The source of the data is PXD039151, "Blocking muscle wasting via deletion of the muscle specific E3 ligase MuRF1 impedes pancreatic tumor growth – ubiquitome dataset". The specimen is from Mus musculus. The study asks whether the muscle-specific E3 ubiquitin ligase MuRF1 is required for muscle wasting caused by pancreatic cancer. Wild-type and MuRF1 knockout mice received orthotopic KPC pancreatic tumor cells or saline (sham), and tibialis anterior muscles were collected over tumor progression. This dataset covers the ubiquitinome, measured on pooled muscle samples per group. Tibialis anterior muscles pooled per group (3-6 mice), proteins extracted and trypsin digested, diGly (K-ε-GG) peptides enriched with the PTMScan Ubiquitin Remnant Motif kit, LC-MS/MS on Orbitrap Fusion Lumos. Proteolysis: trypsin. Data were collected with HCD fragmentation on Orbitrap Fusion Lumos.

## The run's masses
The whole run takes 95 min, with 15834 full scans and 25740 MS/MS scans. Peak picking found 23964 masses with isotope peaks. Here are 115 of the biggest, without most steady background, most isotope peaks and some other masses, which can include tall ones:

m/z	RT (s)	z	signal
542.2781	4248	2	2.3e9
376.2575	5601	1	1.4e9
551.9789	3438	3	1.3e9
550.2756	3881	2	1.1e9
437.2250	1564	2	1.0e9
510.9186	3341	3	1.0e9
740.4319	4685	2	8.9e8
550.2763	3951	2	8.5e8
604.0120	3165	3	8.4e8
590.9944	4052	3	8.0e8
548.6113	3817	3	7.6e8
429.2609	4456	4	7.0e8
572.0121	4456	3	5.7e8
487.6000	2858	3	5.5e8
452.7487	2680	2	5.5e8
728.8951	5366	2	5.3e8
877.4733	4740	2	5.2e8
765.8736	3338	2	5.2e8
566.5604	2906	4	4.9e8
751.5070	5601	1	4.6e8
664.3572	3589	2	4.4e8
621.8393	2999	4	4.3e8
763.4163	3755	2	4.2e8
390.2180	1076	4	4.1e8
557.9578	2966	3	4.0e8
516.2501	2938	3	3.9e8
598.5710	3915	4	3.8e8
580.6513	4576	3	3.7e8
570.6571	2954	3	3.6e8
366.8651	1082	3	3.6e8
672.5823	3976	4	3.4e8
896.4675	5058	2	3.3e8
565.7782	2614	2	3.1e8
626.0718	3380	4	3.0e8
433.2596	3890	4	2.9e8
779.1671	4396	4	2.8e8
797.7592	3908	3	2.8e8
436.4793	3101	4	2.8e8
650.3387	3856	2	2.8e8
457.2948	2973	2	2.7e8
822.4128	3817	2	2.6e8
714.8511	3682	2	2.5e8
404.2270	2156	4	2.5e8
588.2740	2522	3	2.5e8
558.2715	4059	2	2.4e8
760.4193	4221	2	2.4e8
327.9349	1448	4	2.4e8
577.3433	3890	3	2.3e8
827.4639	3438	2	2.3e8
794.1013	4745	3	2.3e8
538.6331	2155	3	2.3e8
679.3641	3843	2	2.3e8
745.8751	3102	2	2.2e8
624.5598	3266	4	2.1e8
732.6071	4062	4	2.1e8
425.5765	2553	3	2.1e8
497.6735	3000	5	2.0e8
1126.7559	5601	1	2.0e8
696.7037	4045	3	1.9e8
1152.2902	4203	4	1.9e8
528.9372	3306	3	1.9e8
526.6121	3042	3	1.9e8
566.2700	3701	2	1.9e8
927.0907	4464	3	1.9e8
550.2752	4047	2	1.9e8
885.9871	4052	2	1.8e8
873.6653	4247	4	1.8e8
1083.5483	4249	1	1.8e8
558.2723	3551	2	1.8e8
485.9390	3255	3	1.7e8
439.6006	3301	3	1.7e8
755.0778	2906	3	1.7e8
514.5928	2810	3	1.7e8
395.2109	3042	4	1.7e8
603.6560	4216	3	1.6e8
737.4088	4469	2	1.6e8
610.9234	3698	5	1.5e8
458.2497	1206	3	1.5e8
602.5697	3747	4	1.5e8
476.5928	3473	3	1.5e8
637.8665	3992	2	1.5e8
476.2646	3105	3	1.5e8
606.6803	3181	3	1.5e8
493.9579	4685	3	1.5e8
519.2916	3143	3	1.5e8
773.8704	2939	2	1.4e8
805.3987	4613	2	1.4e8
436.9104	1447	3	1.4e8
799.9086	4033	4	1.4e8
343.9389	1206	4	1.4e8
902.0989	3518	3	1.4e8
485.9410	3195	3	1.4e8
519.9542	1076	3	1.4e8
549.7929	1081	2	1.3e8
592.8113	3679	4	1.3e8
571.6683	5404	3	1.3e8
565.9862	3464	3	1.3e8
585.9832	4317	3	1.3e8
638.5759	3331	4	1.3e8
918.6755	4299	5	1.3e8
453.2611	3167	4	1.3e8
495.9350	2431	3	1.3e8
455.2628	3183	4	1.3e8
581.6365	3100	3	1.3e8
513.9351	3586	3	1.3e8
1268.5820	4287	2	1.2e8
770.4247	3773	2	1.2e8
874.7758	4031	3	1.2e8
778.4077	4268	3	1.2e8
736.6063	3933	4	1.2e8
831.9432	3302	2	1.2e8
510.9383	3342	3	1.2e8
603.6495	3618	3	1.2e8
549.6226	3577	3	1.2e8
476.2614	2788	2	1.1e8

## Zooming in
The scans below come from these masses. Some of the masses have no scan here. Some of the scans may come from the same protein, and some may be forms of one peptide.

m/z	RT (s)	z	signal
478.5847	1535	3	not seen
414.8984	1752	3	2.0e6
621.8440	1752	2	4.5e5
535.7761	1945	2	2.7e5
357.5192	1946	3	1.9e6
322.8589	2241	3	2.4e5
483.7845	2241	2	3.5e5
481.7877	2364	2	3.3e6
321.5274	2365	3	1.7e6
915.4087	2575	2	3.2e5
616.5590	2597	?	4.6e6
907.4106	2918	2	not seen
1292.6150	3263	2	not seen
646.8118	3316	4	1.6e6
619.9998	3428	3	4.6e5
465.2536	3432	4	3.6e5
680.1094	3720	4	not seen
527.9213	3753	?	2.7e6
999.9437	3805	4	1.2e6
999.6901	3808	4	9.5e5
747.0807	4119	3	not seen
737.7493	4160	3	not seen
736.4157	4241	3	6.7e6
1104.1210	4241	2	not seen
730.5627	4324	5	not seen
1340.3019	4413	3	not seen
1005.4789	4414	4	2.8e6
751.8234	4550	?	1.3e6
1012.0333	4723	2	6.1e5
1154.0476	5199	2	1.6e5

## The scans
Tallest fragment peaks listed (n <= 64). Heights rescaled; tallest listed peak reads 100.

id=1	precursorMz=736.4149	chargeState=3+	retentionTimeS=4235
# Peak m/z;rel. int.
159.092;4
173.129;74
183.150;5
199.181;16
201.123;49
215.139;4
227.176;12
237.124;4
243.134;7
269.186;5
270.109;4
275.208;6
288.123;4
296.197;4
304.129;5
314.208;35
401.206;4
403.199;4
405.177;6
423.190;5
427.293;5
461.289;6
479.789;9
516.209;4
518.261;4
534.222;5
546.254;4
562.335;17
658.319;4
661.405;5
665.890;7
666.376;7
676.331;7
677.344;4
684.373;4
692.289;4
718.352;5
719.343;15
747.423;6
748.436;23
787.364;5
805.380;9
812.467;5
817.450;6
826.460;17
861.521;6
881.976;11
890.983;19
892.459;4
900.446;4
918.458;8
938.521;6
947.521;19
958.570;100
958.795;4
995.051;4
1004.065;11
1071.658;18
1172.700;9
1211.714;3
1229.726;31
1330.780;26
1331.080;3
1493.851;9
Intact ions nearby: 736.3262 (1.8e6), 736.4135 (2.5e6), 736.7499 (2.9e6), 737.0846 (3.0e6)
Annotation:
275.208: y2
461.289: y3
562.335: y4
661.405: y5
748.436: y6
861.521: y7
958.570: y8
479.789: y8^2
1071.658: y9
1172.700: y10
1229.726: y11
1330.780: y12
665.890: y12^2
1493.851: y13
747.423: y13^2
826.460: y15^2
890.983: y16^2
947.521: y17^2
1004.065: y18^2
201.123: b2
314.208: b3
427.293: b4
1211.714: y11-18
817.450: y15-18^2
881.976: y16-18^2
938.521: y17-18^2
995.051: y18-18^2
296.197: b3-18
173.129: a2
199.181: internal II-28
215.139: internal TL
227.176: internal II
243.134: internal LE
401.206: internal LEGT
423.190: internal GTYT
684.373: internal PISVTW
159.092: W immonium
Sequence: SIILEGTYTGTLPISVTWKK, 0.99
Source protein: Titin (Ttn, A2ASS6)

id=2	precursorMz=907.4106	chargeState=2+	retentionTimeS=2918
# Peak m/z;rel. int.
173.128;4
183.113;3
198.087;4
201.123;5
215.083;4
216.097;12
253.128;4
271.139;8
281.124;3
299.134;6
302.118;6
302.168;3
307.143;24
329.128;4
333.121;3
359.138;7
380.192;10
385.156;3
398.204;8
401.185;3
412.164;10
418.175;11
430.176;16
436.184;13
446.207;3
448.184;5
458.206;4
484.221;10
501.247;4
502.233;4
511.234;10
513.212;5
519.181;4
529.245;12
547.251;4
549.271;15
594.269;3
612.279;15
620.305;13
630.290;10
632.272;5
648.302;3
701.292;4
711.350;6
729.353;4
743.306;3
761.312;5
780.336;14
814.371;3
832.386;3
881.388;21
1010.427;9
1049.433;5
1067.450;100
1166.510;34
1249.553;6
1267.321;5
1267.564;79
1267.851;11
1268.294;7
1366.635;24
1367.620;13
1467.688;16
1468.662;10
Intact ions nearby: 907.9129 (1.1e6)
Annotation:
307.143: y2
436.184: y3
549.271: y4
620.305: y5
780.336: y6
881.388: y7
1010.427: y8
1067.450: y9
1166.510: y10
1267.564: y11
1366.635: y12
1467.688: y13
216.097: b3
448.184: b5
547.251: b6
648.302: b7
418.175: y3-18
1049.433: y9-18
1249.553: y11-18
198.087: b3-18
329.128: b4-18
430.176: b5-18
529.245: b6-18
630.290: b7-18
729.353: b8-18
173.128: internal TV-28
183.113: internal TV-18
201.123: internal TV
302.168: internal TVT
333.121: internal TC(+57.02)A
446.207: internal TC(+57.02)AL
Sequence: AGSMTVTVGETC(+57.02)ALEC(+57.02)K, 0.99
Source protein: Titin (Ttn, A2ASS6)

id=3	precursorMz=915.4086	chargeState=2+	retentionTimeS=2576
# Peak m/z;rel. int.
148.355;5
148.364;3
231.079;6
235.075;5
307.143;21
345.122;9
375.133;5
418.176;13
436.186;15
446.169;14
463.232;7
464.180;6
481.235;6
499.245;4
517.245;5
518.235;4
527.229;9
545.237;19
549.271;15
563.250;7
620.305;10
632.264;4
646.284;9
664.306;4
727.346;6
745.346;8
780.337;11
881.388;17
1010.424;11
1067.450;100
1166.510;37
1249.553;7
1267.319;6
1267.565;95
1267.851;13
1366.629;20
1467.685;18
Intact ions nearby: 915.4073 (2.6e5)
Compared with scan 2, this peptide measures about 16.00 Da heavier. The peaks in common include scan 2's y6, y7, y8, y9, y10, y11, y12 and y13. Shifted by that mass: that scan's b5 to 464.180, b6 to 563.250, b7 to 664.306.
Annotation:
307.143: y2
436.186: y3
549.271: y4
620.305: y5
780.337: y6
881.388: y7
1010.424: y8
1067.450: y9
1166.510: y10
1267.565: y11
1366.629: y12
1467.685: y13
464.180: b5
563.250: b6
664.306: b7
418.176: y3-18
1249.553: y11-18
345.122: b4-18
446.169: b5-18
545.237: b6-18
646.284: b7-18
745.346: b8-18
235.075: internal SM(+15.99)
Sequence: AGSM(+15.99)TVTVGETC(+57.02)ALEC(+57.02)K, 0.99
Source protein: Titin (Ttn, A2ASS6)

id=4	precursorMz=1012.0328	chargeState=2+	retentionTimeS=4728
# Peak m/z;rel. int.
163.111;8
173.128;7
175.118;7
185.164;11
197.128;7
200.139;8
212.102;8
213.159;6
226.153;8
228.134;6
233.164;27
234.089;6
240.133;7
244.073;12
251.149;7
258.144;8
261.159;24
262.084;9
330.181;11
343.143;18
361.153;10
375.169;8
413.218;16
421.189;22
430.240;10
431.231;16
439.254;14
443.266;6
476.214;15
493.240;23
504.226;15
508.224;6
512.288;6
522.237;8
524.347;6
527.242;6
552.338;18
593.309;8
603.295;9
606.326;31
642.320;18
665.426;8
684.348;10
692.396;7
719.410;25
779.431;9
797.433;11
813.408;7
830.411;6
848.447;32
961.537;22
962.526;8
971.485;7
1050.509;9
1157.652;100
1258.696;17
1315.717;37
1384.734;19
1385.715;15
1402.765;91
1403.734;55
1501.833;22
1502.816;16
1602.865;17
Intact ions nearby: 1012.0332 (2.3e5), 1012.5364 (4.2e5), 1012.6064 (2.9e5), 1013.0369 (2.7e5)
Annotation:
493.240: y3
606.326: y4
719.410: y5
848.447: y6
961.537: y7
1157.652: y9
1258.696: y10
1315.717: y11
1402.765: y12
1501.833: y13
1602.865: y14
261.159: b2
421.189: b3
522.237: b4
258.144: y2-17
476.214: y3-17
1384.734: y12-18
1385.715: y12-17
504.226: b4-18
603.295: b5-18
233.164: a2
185.164: internal VI-28
197.128: internal PV
213.159: internal VI
234.089: internal C(+57.02)T-28
244.073: internal C(+57.02)T-18
262.084: internal C(+57.02)T
343.143: internal C(+57.02)TV-18
361.153: internal C(+57.02)TV
375.169: internal LC(+57.02)T
439.254: internal PVIE
552.338: internal PVIEI
665.426: internal PVIEII
Sequence: FLC(+57.02)TVSGTPVIEIIW(+31.99)QK, 0.90
Source protein: Titin (Ttn, A2ASS6)

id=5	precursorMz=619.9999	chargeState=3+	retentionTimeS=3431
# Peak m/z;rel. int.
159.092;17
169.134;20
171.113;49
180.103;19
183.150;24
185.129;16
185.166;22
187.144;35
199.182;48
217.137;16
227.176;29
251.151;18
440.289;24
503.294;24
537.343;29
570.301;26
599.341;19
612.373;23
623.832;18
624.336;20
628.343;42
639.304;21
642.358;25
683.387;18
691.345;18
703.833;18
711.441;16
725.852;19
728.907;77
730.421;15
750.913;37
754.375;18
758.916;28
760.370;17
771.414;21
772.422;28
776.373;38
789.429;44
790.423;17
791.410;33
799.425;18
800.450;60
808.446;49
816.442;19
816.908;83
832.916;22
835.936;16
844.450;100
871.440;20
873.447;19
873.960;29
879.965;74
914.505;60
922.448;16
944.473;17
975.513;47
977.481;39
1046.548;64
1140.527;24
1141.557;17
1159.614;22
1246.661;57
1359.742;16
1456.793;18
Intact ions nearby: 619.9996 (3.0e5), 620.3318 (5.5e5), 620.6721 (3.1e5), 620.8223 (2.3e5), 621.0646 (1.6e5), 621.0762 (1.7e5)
Annotation:
642.358: y5
789.429: y6
975.513: y7
1046.548: y8
1159.614: y9
1246.661: y10
623.832: y10^2
1359.742: y11
1456.793: y12
728.907: y12^2
772.422: y13^2
844.450: y15^2
879.965: y16^2
171.113: b2
624.336: y5-18
771.414: y6-18
835.936: y15-17^2
871.440: y16-17^2
159.092: W immonium
Sequence: VAGSSPISIAWFHEKTK, 0.99
Source protein: Titin (Ttn, A2ASS6)

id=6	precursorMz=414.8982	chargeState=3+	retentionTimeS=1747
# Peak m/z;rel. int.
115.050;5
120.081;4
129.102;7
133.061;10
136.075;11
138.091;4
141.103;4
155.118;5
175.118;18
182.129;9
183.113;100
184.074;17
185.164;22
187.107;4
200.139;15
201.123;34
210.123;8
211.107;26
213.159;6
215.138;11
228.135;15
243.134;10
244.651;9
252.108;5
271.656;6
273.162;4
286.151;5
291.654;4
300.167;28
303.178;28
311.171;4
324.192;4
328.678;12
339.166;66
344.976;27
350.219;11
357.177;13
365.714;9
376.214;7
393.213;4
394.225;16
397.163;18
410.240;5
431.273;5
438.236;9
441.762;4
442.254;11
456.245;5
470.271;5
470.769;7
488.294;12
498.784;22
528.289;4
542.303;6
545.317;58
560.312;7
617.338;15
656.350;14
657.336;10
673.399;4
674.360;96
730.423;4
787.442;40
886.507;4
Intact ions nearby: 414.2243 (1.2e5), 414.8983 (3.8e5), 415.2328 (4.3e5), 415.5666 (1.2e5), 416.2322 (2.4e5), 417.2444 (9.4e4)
Annotation:
175.118: y1
303.178: y2
545.317: y3
273.162: y3^2
674.360: y4
787.442: y5
394.225: y5^2
886.507: y6
357.177: b3
456.245: b4
286.151: y2-17
528.289: y3-17
656.350: y4-18
657.336: y4-17
328.678: y4-18^2
498.784: y7-18^2
211.107: b2-18
339.166: b3-18
438.236: b4-18
201.123: a2
185.164: internal VI-28
200.139: internal VQ-28
213.159: internal VI
215.138: internal IE-28
228.135: internal VQ
243.134: internal IE
Sequence: EVQVIEK(+114.04)QR, 0.99
Source protein: Titin (Ttn, A2ASS6)

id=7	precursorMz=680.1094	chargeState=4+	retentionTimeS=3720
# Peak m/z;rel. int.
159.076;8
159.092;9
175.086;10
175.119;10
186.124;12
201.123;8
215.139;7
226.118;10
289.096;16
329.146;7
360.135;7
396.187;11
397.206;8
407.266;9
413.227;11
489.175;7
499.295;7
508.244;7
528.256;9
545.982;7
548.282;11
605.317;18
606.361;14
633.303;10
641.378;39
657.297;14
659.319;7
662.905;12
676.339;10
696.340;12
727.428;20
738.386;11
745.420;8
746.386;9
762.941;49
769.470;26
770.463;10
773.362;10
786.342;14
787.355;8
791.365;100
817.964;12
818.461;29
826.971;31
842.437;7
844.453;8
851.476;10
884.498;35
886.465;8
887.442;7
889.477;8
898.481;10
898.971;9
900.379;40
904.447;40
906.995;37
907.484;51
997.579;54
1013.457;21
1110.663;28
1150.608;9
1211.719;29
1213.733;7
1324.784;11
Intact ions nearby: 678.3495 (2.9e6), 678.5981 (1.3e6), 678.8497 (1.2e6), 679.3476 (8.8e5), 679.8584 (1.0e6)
Annotation:
407.266: y3
641.378: y5
769.470: y6
884.498: y7
997.579: y8
499.295: y8^2
1110.663: y9
1211.719: y10
606.361: y10^2
1324.784: y11
662.905: y11^2
727.428: y12^2
762.941: y13^2
826.971: y14^2
906.995: y15^2
159.076: b2
548.282: b5
676.339: b7
791.365: b8
396.187: b8^2
904.447: b9
817.964: y14-18^2
818.461: y14-17^2
898.481: y15-17^2
659.319: b7-17
773.362: b8-18
215.139: internal LT
289.096: internal C(+57.02)Q
329.146: internal QAE
360.135: internal C(+57.02)QA
489.175: internal C(+57.02)QAE
Sequence: ASNKFGADIC(+57.02)QAELTIIDKPHFIK with an M+1 precursor, 0.99
Source protein: Titin (Ttn, A2ASS6)

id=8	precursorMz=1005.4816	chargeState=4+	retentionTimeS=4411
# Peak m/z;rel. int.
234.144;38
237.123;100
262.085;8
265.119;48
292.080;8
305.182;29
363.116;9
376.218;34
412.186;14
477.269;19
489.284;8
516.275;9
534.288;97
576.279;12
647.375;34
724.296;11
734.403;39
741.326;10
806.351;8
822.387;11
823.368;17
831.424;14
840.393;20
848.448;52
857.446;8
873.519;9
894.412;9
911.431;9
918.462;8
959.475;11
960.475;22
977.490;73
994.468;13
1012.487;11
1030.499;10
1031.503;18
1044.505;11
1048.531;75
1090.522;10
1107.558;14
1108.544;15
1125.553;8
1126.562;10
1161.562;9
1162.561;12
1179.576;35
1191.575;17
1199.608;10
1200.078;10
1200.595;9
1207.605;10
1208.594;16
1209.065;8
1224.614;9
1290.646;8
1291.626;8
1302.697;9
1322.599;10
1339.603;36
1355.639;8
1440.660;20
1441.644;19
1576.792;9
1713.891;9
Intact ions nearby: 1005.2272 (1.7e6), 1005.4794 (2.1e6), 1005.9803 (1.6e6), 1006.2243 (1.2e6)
Annotation:
234.144: y2
305.182: y3
376.218: y4
477.269: y5
534.288: y6
647.375: y7
734.403: y8
848.448: y9
977.490: y10
1048.531: y11
1179.576: y12
1339.603: y13
1440.660: y14
265.119: b2
412.186: b3
741.326: b6
840.393: b7
911.431: b8
1012.487: b9
1125.553: b10
1224.614: b11
516.275: y6-18
831.424: y9-17
959.475: y10-18
960.475: y10-17
1030.499: y11-18
1031.503: y11-17
1161.562: y12-18
1162.561: y12-17
724.296: b6-17
822.387: b7-18
823.368: b7-17
894.412: b8-17
994.468: b9-18
1107.558: b10-18
1108.544: b10-17
1207.605: b11-17
237.123: a2
262.085: internal TC(+57.02)
292.080: internal C(+57.02)M
363.116: internal C(+57.02)MA
489.284: internal VFNK
1126.562: b10 iso1
Sequence: TYFTNNVATLVFNKVSINDSGEYTC(+57.02)MAENSIGTAASK with an M+1 precursor, 0.50; else TYFTNNVATLVFN(+0.98)KVSINDSGEYTC(+57.02)MAENSIGTAASK, 0.40; else TYFTNNVATLVFNKVSIN(+0.98)DSGEYTC(+57.02)MAENSIGTAASK, 0.05
Deamidation and a 13C precursor both add about 1 Da.
Source protein: Titin (Ttn, A2ASS6)

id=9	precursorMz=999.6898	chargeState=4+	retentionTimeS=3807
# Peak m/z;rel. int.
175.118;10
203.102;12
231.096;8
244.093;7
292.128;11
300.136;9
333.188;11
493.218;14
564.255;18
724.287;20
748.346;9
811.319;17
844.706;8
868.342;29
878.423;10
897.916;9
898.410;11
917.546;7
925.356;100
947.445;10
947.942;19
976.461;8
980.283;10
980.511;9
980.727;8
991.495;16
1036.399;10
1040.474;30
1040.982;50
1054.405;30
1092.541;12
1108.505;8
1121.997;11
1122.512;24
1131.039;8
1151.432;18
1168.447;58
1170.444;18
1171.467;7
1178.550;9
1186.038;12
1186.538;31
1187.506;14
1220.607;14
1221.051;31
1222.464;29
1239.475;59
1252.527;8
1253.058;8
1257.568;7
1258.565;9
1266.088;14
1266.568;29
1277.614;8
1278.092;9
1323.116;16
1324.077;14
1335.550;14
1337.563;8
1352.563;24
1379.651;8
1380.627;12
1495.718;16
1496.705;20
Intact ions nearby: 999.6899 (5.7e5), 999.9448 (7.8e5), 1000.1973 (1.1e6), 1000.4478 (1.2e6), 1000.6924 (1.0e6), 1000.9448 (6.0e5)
Annotation:
175.118: y1
333.188: y3
493.218: y4
564.255: y5
724.287: y6
811.319: y7
868.342: y8
925.356: y9
1054.405: y10
1168.447: y11
1239.475: y12
1352.563: y13
878.423: b7
991.495: b8
1092.541: b9
1495.718: b12
748.346: b12^2
897.916: b15^2
947.445: b16^2
1040.474: b18^2
1121.997: b19^2
1186.038: b20^2
1036.399: y10-18
1151.432: y11-17
1222.464: y12-17
1335.550: y13-17
300.136: b3-18
244.093: internal NE
292.128: internal YQ
898.410: b15^2 iso1
947.942: b16^2 iso1
1040.982: b18^2 iso1
1186.538: b20^2 iso1
Sequence: MSVFYLHITKC(+57.02)DPSDVGEYQC(+57.02)IIANEGGSC(+57.02)AC(+57.02)SAR, 0.99
Source protein: Titin (Ttn, A2ASS6)

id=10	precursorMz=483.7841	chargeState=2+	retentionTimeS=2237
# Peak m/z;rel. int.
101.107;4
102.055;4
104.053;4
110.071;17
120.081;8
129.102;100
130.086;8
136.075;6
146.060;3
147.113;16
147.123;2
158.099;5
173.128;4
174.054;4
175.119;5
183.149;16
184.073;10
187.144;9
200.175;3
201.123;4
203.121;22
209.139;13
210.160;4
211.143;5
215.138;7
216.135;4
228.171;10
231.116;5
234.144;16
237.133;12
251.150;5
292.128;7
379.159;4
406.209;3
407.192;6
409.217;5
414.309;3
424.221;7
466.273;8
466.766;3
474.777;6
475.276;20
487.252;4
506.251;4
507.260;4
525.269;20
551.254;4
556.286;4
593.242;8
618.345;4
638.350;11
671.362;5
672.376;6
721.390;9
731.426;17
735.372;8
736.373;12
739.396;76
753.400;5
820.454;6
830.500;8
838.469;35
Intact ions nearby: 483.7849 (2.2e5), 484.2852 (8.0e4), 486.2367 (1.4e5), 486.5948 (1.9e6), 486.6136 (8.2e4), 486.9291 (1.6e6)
Annotation:
147.113: y1
234.144: y2
424.221: y3
525.269: y4
638.350: y5
739.396: y6
838.469: y7
228.171: b2
820.454: b7
129.102: y1-18
130.086: y1-17
216.135: y2-18
406.209: y3-18
407.192: y3-17
507.260: y4-18
721.390: y6-18
210.160: b2-18
211.143: b2-17
101.107: a1
200.175: a2
474.777: parent-18^2
475.276: parent-17^2
173.128: internal VT-28
187.144: internal TI-28
201.123: internal VT
215.138: internal TI
292.128: internal TW(+3.99)
379.159: internal TW(+3.99)S
Sequence: KVTITW(+3.99)SK, 0.90
Source protein: Titin (Ttn, A2ASS6)

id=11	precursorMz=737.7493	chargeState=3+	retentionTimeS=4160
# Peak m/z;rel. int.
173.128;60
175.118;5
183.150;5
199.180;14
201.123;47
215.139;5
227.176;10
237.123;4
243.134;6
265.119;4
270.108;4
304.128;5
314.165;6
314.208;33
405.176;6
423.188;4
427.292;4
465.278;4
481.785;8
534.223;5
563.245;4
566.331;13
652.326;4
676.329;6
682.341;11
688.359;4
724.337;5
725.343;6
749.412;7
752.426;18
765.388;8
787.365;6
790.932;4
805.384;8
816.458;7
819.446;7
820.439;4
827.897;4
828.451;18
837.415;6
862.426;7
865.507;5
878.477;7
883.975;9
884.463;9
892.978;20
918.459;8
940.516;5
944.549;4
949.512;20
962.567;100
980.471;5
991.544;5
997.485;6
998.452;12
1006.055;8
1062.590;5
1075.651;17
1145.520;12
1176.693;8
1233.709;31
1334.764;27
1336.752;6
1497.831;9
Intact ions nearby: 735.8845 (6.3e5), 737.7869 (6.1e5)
Compared with scan 1, the neutral mass is about 4.00 Da heavier. The peaks in common include scan 1's b2, b3 and b4. Moved by the same mass, divided by the ion's charge: that scan's y4 to 566.331, y6 to 752.426, y7 to 865.507, y8 to 962.567, y8^2 to 481.785.
Annotation:
465.278: y3
566.331: y4
752.426: y6
865.507: y7
962.567: y8
481.785: y8^2
1075.651: y9
1176.693: y10
1233.709: y11
1334.764: y12
1497.831: y13
749.412: y13^2
828.451: y15^2
892.978: y16^2
949.512: y17^2
1006.055: y18^2
1062.590: y19^2
201.123: b2
314.208: b3
427.292: b4
944.549: y8-18
790.932: y14-18^2
819.446: y15-18^2
883.975: y16-18^2
884.463: y16-17^2
940.516: y17-18^2
173.128: a2
199.180: internal II-28
215.139: internal TL
227.176: internal II
237.123: internal TY-28
243.134: internal LE
265.119: internal TY
423.188: internal GTYT
Sequence: SIILEGTYTGTLPISVTW(+3.99)KK, 0.90
Source protein: Titin (Ttn, A2ASS6)

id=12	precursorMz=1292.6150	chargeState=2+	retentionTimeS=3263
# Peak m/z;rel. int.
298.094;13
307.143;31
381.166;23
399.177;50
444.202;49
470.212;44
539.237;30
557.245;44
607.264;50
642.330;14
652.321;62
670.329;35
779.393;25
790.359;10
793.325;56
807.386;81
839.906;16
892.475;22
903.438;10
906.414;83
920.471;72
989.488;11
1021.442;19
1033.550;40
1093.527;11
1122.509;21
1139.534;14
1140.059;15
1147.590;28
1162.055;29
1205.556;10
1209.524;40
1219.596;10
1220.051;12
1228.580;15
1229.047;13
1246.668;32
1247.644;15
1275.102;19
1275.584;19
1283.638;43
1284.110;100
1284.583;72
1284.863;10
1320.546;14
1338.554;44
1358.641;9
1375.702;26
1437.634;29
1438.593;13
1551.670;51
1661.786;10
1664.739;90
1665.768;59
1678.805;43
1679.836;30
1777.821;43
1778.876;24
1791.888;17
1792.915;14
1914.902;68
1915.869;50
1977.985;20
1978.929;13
Annotation:
307.143: y2
444.202: y3
607.264: y4
793.325: y6
906.414: y7
1021.442: y8
1122.509: y9
1209.524: y10
1338.554: y11
1437.634: y12
1551.670: y13
1664.739: y14
1777.821: y15
1914.902: y16
1093.527: y19^2
1162.055: y20^2
399.177: b3
470.212: b4
557.245: b5
670.329: b6
807.386: b7
920.471: b8
1033.550: b9
1147.590: b10
1246.668: b11
1375.702: b12
1678.805: b15
839.906: b15^2
1791.888: b16
1977.985: b18
989.488: b18^2
1139.534: b20^2
1320.546: y11-18
381.166: b3-18
539.237: b5-18
652.321: b6-18
790.359: b7-17
903.438: b8-17
1661.786: b15-17
642.330: a6
779.393: a7
892.475: a8
1284.110: parent-17^2
298.094: internal HC(+57.02)
Sequence: NFHASIHILNVESTDIGEYHC(+57.02)K, 0.99
Source protein: Titin (Ttn, A2ASS6)

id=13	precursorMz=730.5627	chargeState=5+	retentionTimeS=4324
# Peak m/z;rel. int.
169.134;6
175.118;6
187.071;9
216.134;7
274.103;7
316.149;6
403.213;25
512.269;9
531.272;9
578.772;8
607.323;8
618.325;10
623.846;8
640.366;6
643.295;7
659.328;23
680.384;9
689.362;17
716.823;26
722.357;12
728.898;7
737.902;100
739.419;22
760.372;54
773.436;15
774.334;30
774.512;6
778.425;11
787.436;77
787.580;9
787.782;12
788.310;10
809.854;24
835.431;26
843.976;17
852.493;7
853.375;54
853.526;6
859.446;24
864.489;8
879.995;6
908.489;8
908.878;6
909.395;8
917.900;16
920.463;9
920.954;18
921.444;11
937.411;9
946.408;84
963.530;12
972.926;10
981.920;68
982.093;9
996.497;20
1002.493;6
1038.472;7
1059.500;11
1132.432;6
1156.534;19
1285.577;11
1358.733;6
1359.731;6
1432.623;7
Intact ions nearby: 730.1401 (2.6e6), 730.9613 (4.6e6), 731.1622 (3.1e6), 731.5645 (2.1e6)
Annotation:
175.118: y1
403.213: y3
531.272: y4
659.328: y6
760.372: y7
859.446: y8
996.497: y9
1156.534: y10
578.772: y10^2
1285.577: y11
643.295: y11^2
716.823: y12^2
774.334: y13^2
809.854: y14^2
853.375: y15^2
917.900: y16^2
946.408: y17^2
981.920: y18^2
1038.472: y19^2
216.134: b2
607.323: b5
722.357: b6
835.431: b7
963.530: b8
623.846: b11^2
680.384: b12^2
737.902: b13^2
787.436: b14^2
843.976: b15^2
908.878: y16-18^2
909.395: y16-17^2
937.411: y17-18^2
972.926: y18-18^2
728.898: b13-18^2
778.425: b14-18^2
187.071: internal GE
274.103: internal GES
316.149: internal SID
512.269: internal PVSID
Sequence: KSPFFDIKPVSIDVIAGESADFEC(+57.02)HVTGAQPMR, 0.99
Source protein: Titin (Ttn, A2ASS6)

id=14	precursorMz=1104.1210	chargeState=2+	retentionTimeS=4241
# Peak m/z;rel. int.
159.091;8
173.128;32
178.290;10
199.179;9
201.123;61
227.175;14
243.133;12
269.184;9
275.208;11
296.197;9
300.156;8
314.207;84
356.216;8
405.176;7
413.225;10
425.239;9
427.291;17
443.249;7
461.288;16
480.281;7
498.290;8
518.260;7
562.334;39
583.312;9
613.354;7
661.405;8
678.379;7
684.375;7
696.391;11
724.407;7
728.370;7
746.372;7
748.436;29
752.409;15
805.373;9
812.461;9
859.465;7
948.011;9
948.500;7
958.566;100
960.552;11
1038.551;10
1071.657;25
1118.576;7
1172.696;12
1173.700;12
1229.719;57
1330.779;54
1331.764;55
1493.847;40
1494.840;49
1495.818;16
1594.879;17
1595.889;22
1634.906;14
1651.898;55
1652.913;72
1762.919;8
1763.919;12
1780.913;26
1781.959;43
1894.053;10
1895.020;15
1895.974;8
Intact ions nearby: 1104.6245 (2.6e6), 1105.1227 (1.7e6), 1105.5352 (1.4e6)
Same neutral mass as scan 1, at another charge and at about the same time. The peaks in common include scan 1's y5, y6, y8, y9, y10, y11, y12 and y13.
Annotation:
275.208: y2
461.288: y3
562.334: y4
661.405: y5
748.436: y6
958.566: y8
1071.657: y9
1172.696: y10
1229.719: y11
1330.779: y12
1493.847: y13
1594.879: y14
1651.898: y15
1780.913: y16
1894.053: y17
201.123: b2
314.207: b3
427.291: b4
613.354: b6
1634.906: y15-17
1762.919: y16-18
1763.919: y16-17
296.197: b3-18
696.391: b7-18
859.465: b8-18
1118.576: b11-18
173.128: a2
199.179: internal II-28
227.175: internal II
243.133: internal LE
300.156: internal LEG
356.216: internal ILE
498.290: internal PISVT
684.375: internal PISVTW
159.091: W immonium
1173.700: y10 iso1
1494.840: y13 iso1
1595.889: y14 iso1
1652.913: y15 iso1
Sequence: SIILEGTYTGTLPISVTWKK, 0.99
Source protein: Titin (Ttn, A2ASS6)

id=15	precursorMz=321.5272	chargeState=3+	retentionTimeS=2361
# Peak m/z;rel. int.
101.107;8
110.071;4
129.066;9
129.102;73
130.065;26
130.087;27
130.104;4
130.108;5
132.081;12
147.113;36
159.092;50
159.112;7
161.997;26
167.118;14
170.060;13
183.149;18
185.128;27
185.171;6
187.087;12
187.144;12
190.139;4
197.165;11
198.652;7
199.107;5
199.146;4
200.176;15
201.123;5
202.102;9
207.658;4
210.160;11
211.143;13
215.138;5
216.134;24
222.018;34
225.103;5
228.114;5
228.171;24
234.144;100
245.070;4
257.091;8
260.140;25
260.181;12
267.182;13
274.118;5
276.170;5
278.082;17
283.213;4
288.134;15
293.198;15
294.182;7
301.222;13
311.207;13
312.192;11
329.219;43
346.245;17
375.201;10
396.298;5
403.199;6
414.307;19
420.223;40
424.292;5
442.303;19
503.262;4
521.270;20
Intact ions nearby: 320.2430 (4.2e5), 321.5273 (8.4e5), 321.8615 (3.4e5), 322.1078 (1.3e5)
Against scan 10, this peptide measures about 3.99 Da lighter. Recurring here: scan 10's b2, y1 and y2. Shifted by that mass: scan 10's y3 to 420.223, y4 to 521.270.
Annotation:
147.113: y1
234.144: y2
420.223: y3
521.270: y4
228.171: b2
329.219: b3
442.303: b4
129.102: y1-18
130.087: y1-17
216.134: y2-18
403.199: y3-17
202.102: y3-17^2
503.262: y4-18
210.160: b2-18
211.143: b2-17
311.207: b3-18
312.192: b3-17
424.292: b4-18
101.107: a1
200.176: a2
301.222: a3
414.307: a4
187.144: internal TI-28
201.123: internal VT
215.138: internal TI
260.140: internal TW-28
274.118: internal WS
288.134: internal TW
159.092: W immonium
130.104: y1-18 iso1
Sequence: KVTITWSK, 0.99
Source protein: Titin (Ttn, A2ASS6)

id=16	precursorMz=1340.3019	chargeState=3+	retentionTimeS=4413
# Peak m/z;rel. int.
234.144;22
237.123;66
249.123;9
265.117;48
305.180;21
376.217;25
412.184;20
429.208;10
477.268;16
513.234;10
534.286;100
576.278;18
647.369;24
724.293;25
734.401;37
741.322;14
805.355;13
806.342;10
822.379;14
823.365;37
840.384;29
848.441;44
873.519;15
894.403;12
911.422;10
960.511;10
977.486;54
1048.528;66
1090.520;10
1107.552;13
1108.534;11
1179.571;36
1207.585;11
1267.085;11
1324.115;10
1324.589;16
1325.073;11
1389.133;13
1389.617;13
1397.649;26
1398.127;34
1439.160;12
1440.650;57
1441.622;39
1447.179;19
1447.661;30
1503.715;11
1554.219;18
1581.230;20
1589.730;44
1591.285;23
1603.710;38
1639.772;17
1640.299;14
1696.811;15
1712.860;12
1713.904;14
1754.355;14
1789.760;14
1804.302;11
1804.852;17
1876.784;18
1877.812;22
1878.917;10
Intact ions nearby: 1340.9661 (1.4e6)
Annotation:
234.144: y2
305.180: y3
376.217: y4
477.268: y5
534.286: y6
647.369: y7
734.401: y8
848.441: y9
977.486: y10
1048.528: y11
1179.571: y12
1440.650: y14
1603.710: y15
1789.760: y17
1876.784: y18
1267.085: y24^2
1324.115: y25^2
1397.649: y26^2
1447.179: y27^2
1503.715: y28^2
1554.219: y29^2
1589.730: y30^2
265.117: b2
412.184: b3
513.234: b4
741.322: b6
840.384: b7
911.422: b8
1389.133: y26-17^2
1581.230: y30-17^2
724.293: b6-17
822.379: b7-18
823.365: b7-17
894.403: b8-17
1107.552: b10-18
1108.534: b10-17
1207.585: b11-17
237.123: a2
249.123: internal FT
429.208: internal TNNV
Sequence: TYFTNNVATLVFNKVSINDSGEYTC(+57.02)MAENSIGTAASK with an M+1 precursor, 0.80; else TYFTNNVATLVFN(+0.98)KVSINDSGEYTC(+57.02)MAENSIGTAASK, 0.15
Deamidation and a 13C precursor both add about 1 Da.
Source protein: Titin (Ttn, A2ASS6)

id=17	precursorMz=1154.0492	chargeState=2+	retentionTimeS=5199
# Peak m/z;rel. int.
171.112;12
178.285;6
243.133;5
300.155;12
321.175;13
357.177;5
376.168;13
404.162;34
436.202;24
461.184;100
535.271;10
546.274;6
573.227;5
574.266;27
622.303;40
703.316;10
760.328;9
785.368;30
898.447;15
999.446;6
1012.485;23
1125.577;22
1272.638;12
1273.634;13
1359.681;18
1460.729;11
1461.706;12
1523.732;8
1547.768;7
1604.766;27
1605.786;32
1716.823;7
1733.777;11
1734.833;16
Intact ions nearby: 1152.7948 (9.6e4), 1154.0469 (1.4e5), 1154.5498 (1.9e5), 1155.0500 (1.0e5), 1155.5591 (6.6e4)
Annotation:
321.175: y3
436.202: y4
535.271: y5
622.303: y6
785.368: y7
898.447: y8
1012.485: y9
1125.577: y10
1272.638: y11
1359.681: y12
1460.729: y13
1547.768: y14
1604.766: y15
404.162: b3
461.184: b4
574.266: b5
703.316: b6
760.328: b7
1716.823: y16-17
376.168: a3
546.274: a5
171.112: internal IG
243.133: internal LE
300.155: internal GLE
357.177: internal GLEG
1273.634: y11 iso1
Sequence: C(+39.99)FIGLEGSTSFLNLYSVDSSK, 0.70; else something unlisted, 0.30
Source protein: Titin (Ttn, A2ASS6), if the peptide is right

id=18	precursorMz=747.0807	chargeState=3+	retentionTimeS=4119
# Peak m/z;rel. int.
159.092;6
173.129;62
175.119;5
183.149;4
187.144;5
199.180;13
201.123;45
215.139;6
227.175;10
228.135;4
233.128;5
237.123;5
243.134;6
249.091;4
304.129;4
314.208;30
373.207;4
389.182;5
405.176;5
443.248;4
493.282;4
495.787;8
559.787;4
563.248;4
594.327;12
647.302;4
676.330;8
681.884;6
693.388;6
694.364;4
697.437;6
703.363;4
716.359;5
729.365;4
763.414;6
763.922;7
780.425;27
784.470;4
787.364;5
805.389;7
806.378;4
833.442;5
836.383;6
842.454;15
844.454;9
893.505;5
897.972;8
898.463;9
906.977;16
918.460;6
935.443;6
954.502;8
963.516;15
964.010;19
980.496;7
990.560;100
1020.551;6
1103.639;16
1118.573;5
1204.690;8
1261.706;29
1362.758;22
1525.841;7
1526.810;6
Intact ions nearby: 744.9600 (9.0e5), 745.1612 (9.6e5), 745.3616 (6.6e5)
Against scan 14, this peptide measures about 31.99 Da heavier. Shared peaks include that scan's b2 and b3. Shifted by that mass: that scan's y3 to 493.282, y4 to 594.327, y5 to 693.388, y6 to 780.425, y8 to 990.560.
Annotation:
493.282: y3
594.327: y4
693.388: y5
780.425: y6
893.505: y7
990.560: y8
495.787: y8^2
1103.639: y9
1204.690: y10
1261.706: y11
1362.758: y12
681.884: y12^2
1525.841: y13
763.414: y13^2
842.454: y15^2
906.977: y16^2
963.516: y17^2
201.123: b2
314.208: b3
833.442: y15-18^2
897.972: y16-18^2
898.463: y16-17^2
954.502: y17-18^2
1118.573: b11-18
173.129: a2
187.144: internal TL-28
199.180: internal II-28
215.139: internal TL
227.175: internal II
243.134: internal LE
373.207: internal TGTL
716.359: internal PISVTW(+31.99)
159.092: W immonium
763.922: y13^2 iso1
964.010: y17^2 iso1
Sequence: SIILEGTYTGTLPISVTW(+31.99)KK, 0.90
Source protein: Titin (Ttn, A2ASS6)

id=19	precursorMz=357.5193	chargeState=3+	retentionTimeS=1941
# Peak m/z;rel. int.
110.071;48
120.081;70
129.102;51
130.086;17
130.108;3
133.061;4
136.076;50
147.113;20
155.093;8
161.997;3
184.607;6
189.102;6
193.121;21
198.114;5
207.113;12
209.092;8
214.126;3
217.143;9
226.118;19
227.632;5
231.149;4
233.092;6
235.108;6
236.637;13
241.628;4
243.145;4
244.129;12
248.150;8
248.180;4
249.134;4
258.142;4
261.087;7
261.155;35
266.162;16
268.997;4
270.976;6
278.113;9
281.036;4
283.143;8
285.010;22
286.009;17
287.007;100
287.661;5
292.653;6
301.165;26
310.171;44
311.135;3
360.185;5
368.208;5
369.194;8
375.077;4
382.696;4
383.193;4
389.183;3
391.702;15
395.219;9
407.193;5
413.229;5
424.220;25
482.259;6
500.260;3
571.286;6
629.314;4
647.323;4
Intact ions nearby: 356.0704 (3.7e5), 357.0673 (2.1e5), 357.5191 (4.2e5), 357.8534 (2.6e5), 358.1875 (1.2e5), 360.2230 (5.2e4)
Annotation:
147.113: y1
261.155: y2
424.220: y3
571.286: y4
266.162: b2
413.229: b3
500.260: b4
647.323: b5
129.102: y1-18
130.086: y1-17
243.145: y2-18
244.129: y2-17
407.193: y3-17
248.150: b2-18
249.134: b2-17
395.219: b3-18
198.114: b3-18^2
241.628: b4-18^2
629.314: b5-18
207.113: internal FS-28
235.108: internal FS
278.113: internal YN
110.071: H immonium
120.081: F immonium
136.076: Y immonium
Sequence: HKFSFYNK, 0.99
Source protein: Titin (Ttn, A2ASS6)

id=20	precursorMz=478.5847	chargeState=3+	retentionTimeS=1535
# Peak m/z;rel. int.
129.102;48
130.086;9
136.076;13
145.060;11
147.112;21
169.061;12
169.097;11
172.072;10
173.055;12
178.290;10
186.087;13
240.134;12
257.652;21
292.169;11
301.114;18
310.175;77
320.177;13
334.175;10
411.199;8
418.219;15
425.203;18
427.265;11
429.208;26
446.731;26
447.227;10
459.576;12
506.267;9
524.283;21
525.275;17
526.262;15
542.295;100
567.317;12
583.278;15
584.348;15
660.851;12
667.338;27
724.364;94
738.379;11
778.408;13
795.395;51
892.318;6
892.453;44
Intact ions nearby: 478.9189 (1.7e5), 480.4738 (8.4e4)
Annotation:
147.112: y1
310.175: y2
425.203: y3
667.338: y4
334.175: y4^2
724.364: y5
795.395: y6
892.453: y7
446.731: y7^2
567.317: y9^2
173.055: b2
301.114: b3
429.208: b4
542.295: b5
320.177: b6^2
129.102: y1-18
130.086: y1-17
411.199: b4-18
524.283: b5-18
525.275: b5-17
145.060: a2
169.097: internal PA
186.087: internal GQ
427.265: internal GQKL
136.076: Y immonium
Sequence: DGQKLPAGK(+114.04)DYK, 0.99
Source protein: Titin (Ttn, A2ASS6)

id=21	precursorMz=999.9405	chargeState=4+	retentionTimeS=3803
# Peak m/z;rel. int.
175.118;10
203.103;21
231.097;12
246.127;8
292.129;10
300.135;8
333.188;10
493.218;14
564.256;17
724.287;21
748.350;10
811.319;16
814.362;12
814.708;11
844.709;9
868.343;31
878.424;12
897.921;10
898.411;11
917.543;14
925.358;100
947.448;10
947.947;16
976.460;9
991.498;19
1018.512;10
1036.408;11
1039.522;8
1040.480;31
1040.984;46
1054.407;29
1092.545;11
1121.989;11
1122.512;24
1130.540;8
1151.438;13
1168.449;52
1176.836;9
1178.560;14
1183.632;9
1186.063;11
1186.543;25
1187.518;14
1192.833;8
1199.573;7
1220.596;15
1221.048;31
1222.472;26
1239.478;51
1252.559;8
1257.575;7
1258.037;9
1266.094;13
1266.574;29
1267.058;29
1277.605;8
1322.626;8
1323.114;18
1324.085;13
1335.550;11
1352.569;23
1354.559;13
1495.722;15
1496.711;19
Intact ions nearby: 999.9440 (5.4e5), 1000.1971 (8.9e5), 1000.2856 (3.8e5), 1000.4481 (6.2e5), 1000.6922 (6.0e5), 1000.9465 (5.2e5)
Annotation:
175.118: y1
333.188: y3
493.218: y4
564.256: y5
724.287: y6
811.319: y7
868.343: y8
925.358: y9
1054.407: y10
1168.449: y11
1239.478: y12
1352.569: y13
878.424: b7
991.498: b8
1092.545: b9
1495.722: b12
748.350: b12^2
897.921: b15^2
947.448: b16^2
1040.480: b18^2
1036.408: y10-18
1151.438: y11-17
1222.472: y12-17
1335.550: y13-17
300.135: b3-18
292.129: internal YQ
947.947: b16^2 iso1
1040.984: b18^2 iso1
Sequence: MSVFYLHITKC(+57.02)DPSDVGEYQC(+57.02)IIANEGGSC(+57.02)AC(+57.02)SAR with an M+1 precursor, 0.50; else MSVFYLHITKC(+57.02)DPSDVGEYQ(+0.98)C(+57.02)IIANEGGSC(+57.02)AC(+57.02)SAR, 0.45
Deamidation and a 13C precursor both add about 1 Da.
Source protein: Titin (Ttn, A2ASS6)

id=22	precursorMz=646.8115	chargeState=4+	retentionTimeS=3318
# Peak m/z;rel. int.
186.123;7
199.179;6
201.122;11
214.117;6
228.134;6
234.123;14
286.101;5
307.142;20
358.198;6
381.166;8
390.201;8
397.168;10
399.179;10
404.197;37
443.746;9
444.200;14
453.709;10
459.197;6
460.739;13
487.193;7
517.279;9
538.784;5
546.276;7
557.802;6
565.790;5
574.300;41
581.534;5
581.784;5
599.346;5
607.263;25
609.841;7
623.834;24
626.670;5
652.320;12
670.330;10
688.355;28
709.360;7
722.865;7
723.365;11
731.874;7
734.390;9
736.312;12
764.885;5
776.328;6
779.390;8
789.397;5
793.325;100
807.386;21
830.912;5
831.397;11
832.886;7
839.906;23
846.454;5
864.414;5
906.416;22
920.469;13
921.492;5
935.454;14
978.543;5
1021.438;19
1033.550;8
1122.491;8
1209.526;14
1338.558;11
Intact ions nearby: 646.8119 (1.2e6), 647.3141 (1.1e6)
Same neutral mass as scan 12, in a different charge state. The peaks in common include that scan's y3, y4, y6, y7, y8, y9, y10 and y11.
Annotation:
307.142: y2
444.200: y3
607.263: y4
736.312: y5
793.325: y6
397.168: y6^2
906.416: y7
453.709: y7^2
1021.438: y8
1122.491: y9
1209.526: y10
1338.558: y11
776.328: y13^2
832.886: y14^2
581.534: y20^4
399.179: b3
670.330: b6
807.386: b7
404.197: b7^2
920.469: b8
460.739: b8^2
1033.550: b9
517.279: b9^2
574.300: b10^2
623.834: b11^2
688.355: b12^2
731.874: b13^2
839.906: b15^2
381.166: b3-18
652.320: b6-18
565.790: b10-17^2
722.865: b13-18^2
723.365: b13-17^2
830.912: b15-18^2
831.397: b15-17^2
234.123: a2
779.390: a7
186.123: internal NV-28
201.122: internal SI
214.117: internal NV
228.134: internal LN
487.193: internal GEYH
581.784: y20^4 iso1
Sequence: NFHASIHILNVESTDIGEYHC(+57.02)K, 0.99
Source protein: Titin (Ttn, A2ASS6)

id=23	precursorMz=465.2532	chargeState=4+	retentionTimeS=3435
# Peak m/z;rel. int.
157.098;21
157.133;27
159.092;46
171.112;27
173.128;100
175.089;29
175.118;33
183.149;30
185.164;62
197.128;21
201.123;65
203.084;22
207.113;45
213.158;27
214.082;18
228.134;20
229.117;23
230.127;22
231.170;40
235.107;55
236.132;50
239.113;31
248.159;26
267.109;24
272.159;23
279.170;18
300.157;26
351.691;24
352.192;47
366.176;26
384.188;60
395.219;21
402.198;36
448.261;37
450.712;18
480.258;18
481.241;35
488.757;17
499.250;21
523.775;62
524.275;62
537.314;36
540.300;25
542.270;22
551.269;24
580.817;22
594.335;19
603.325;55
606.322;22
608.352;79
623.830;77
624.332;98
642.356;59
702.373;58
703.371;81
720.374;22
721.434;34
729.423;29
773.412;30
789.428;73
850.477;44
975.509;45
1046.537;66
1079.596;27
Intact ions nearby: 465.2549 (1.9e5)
Same neutral mass as scan 5, at another charge and at about the same time. The peaks in common include that scan's b2, y5, y6, y7, y8 and y10^2.
Annotation:
248.159: y2
642.356: y5
789.428: y6
395.219: y6^2
975.509: y7
1046.537: y8
523.775: y8^2
623.830: y10^2
171.112: b2
228.134: b3
402.198: b5
499.250: b6
384.188: b5-18
481.241: b6-18
272.159: internal SIA
542.270: internal FHEK
159.092: W immonium
524.275: y8^2 iso1
624.332: y10^2 iso1
Sequence: VAGSSPISIAWFHEKTK, 0.99
Source protein: Titin (Ttn, A2ASS6)

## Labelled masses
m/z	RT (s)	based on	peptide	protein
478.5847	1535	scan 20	DGQKLPAGK(+114.04)DYK	Ttn
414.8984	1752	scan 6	EVQVIEK(+114.04)QR	Ttn
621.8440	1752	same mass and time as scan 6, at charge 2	EVQVIEK(+114.04)QR	Ttn
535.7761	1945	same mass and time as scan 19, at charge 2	HKFSFYNK	Ttn
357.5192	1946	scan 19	HKFSFYNK	Ttn
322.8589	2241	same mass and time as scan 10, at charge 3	KVTITW(+3.99)SK	Ttn
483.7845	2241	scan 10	KVTITW(+3.99)SK	Ttn
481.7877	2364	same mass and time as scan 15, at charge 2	KVTITWSK	Ttn
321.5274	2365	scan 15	KVTITWSK	Ttn
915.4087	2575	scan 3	AGSM(+15.99)TVTVGETC(+57.02)ALEC(+57.02)K	Ttn
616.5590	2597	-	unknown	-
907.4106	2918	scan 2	AGSMTVTVGETC(+57.02)ALEC(+57.02)K	Ttn
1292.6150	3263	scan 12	NFHASIHILNVESTDIGEYHC(+57.02)K	Ttn
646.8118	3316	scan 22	NFHASIHILNVESTDIGEYHC(+57.02)K	Ttn
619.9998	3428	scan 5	VAGSSPISIAWFHEKTK	Ttn
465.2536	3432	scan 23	VAGSSPISIAWFHEKTK	Ttn
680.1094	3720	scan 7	ASNKFGADIC(+57.02)QAELTIIDKPHFIK with an M+1 precursor	Ttn
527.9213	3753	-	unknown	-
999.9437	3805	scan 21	MSVFYLHITKC(+57.02)DPSDVGEYQC(+57.02)IIANEGGSC(+57.02)AC(+57.02)SAR with an M+1 precursor (uncertain)	Ttn
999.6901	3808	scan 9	MSVFYLHITKC(+57.02)DPSDVGEYQC(+57.02)IIANEGGSC(+57.02)AC(+57.02)SAR	Ttn
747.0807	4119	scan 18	SIILEGTYTGTLPISVTW(+31.99)KK	Ttn
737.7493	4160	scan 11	SIILEGTYTGTLPISVTW(+3.99)KK	Ttn
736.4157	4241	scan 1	SIILEGTYTGTLPISVTWKK	Ttn
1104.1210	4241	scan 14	SIILEGTYTGTLPISVTWKK	Ttn
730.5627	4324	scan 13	KSPFFDIKPVSIDVIAGESADFEC(+57.02)HVTGAQPMR	Ttn
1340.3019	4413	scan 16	TYFTNNVATLVFNKVSINDSGEYTC(+57.02)MAENSIGTAASK with an M+1 precursor (uncertain)	Ttn
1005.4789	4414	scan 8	TYFTNNVATLVFNKVSINDSGEYTC(+57.02)MAENSIGTAASK with an M+1 precursor (uncertain)	Ttn
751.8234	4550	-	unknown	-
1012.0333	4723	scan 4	FLC(+57.02)TVSGTPVIEIIW(+31.99)QK	Ttn
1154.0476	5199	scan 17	C(+39.99)FIGLEGSTSFLNLYSVDSSK (uncertain)	Ttn, if the peptide is right

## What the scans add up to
- Scans 1, 2, 3, 4, 5, 6, 7, 8, 9, 10, 11, 12, 13, 14, 15, 16, 18, 19, 20, 21, 22 and 23: 13 peptides of Titin (Ttn, A2ASS6). These scans cover residues 3161-3169, 4458-4474, 4513-4536, 4560-4579, 5895-5929, 6457-6478, 6598-6614, 6638-6645, 6711-6727, 6890-6909, 7015-7051 and 7157-7189 of its 35213 residues. Scan 17 may belong here too.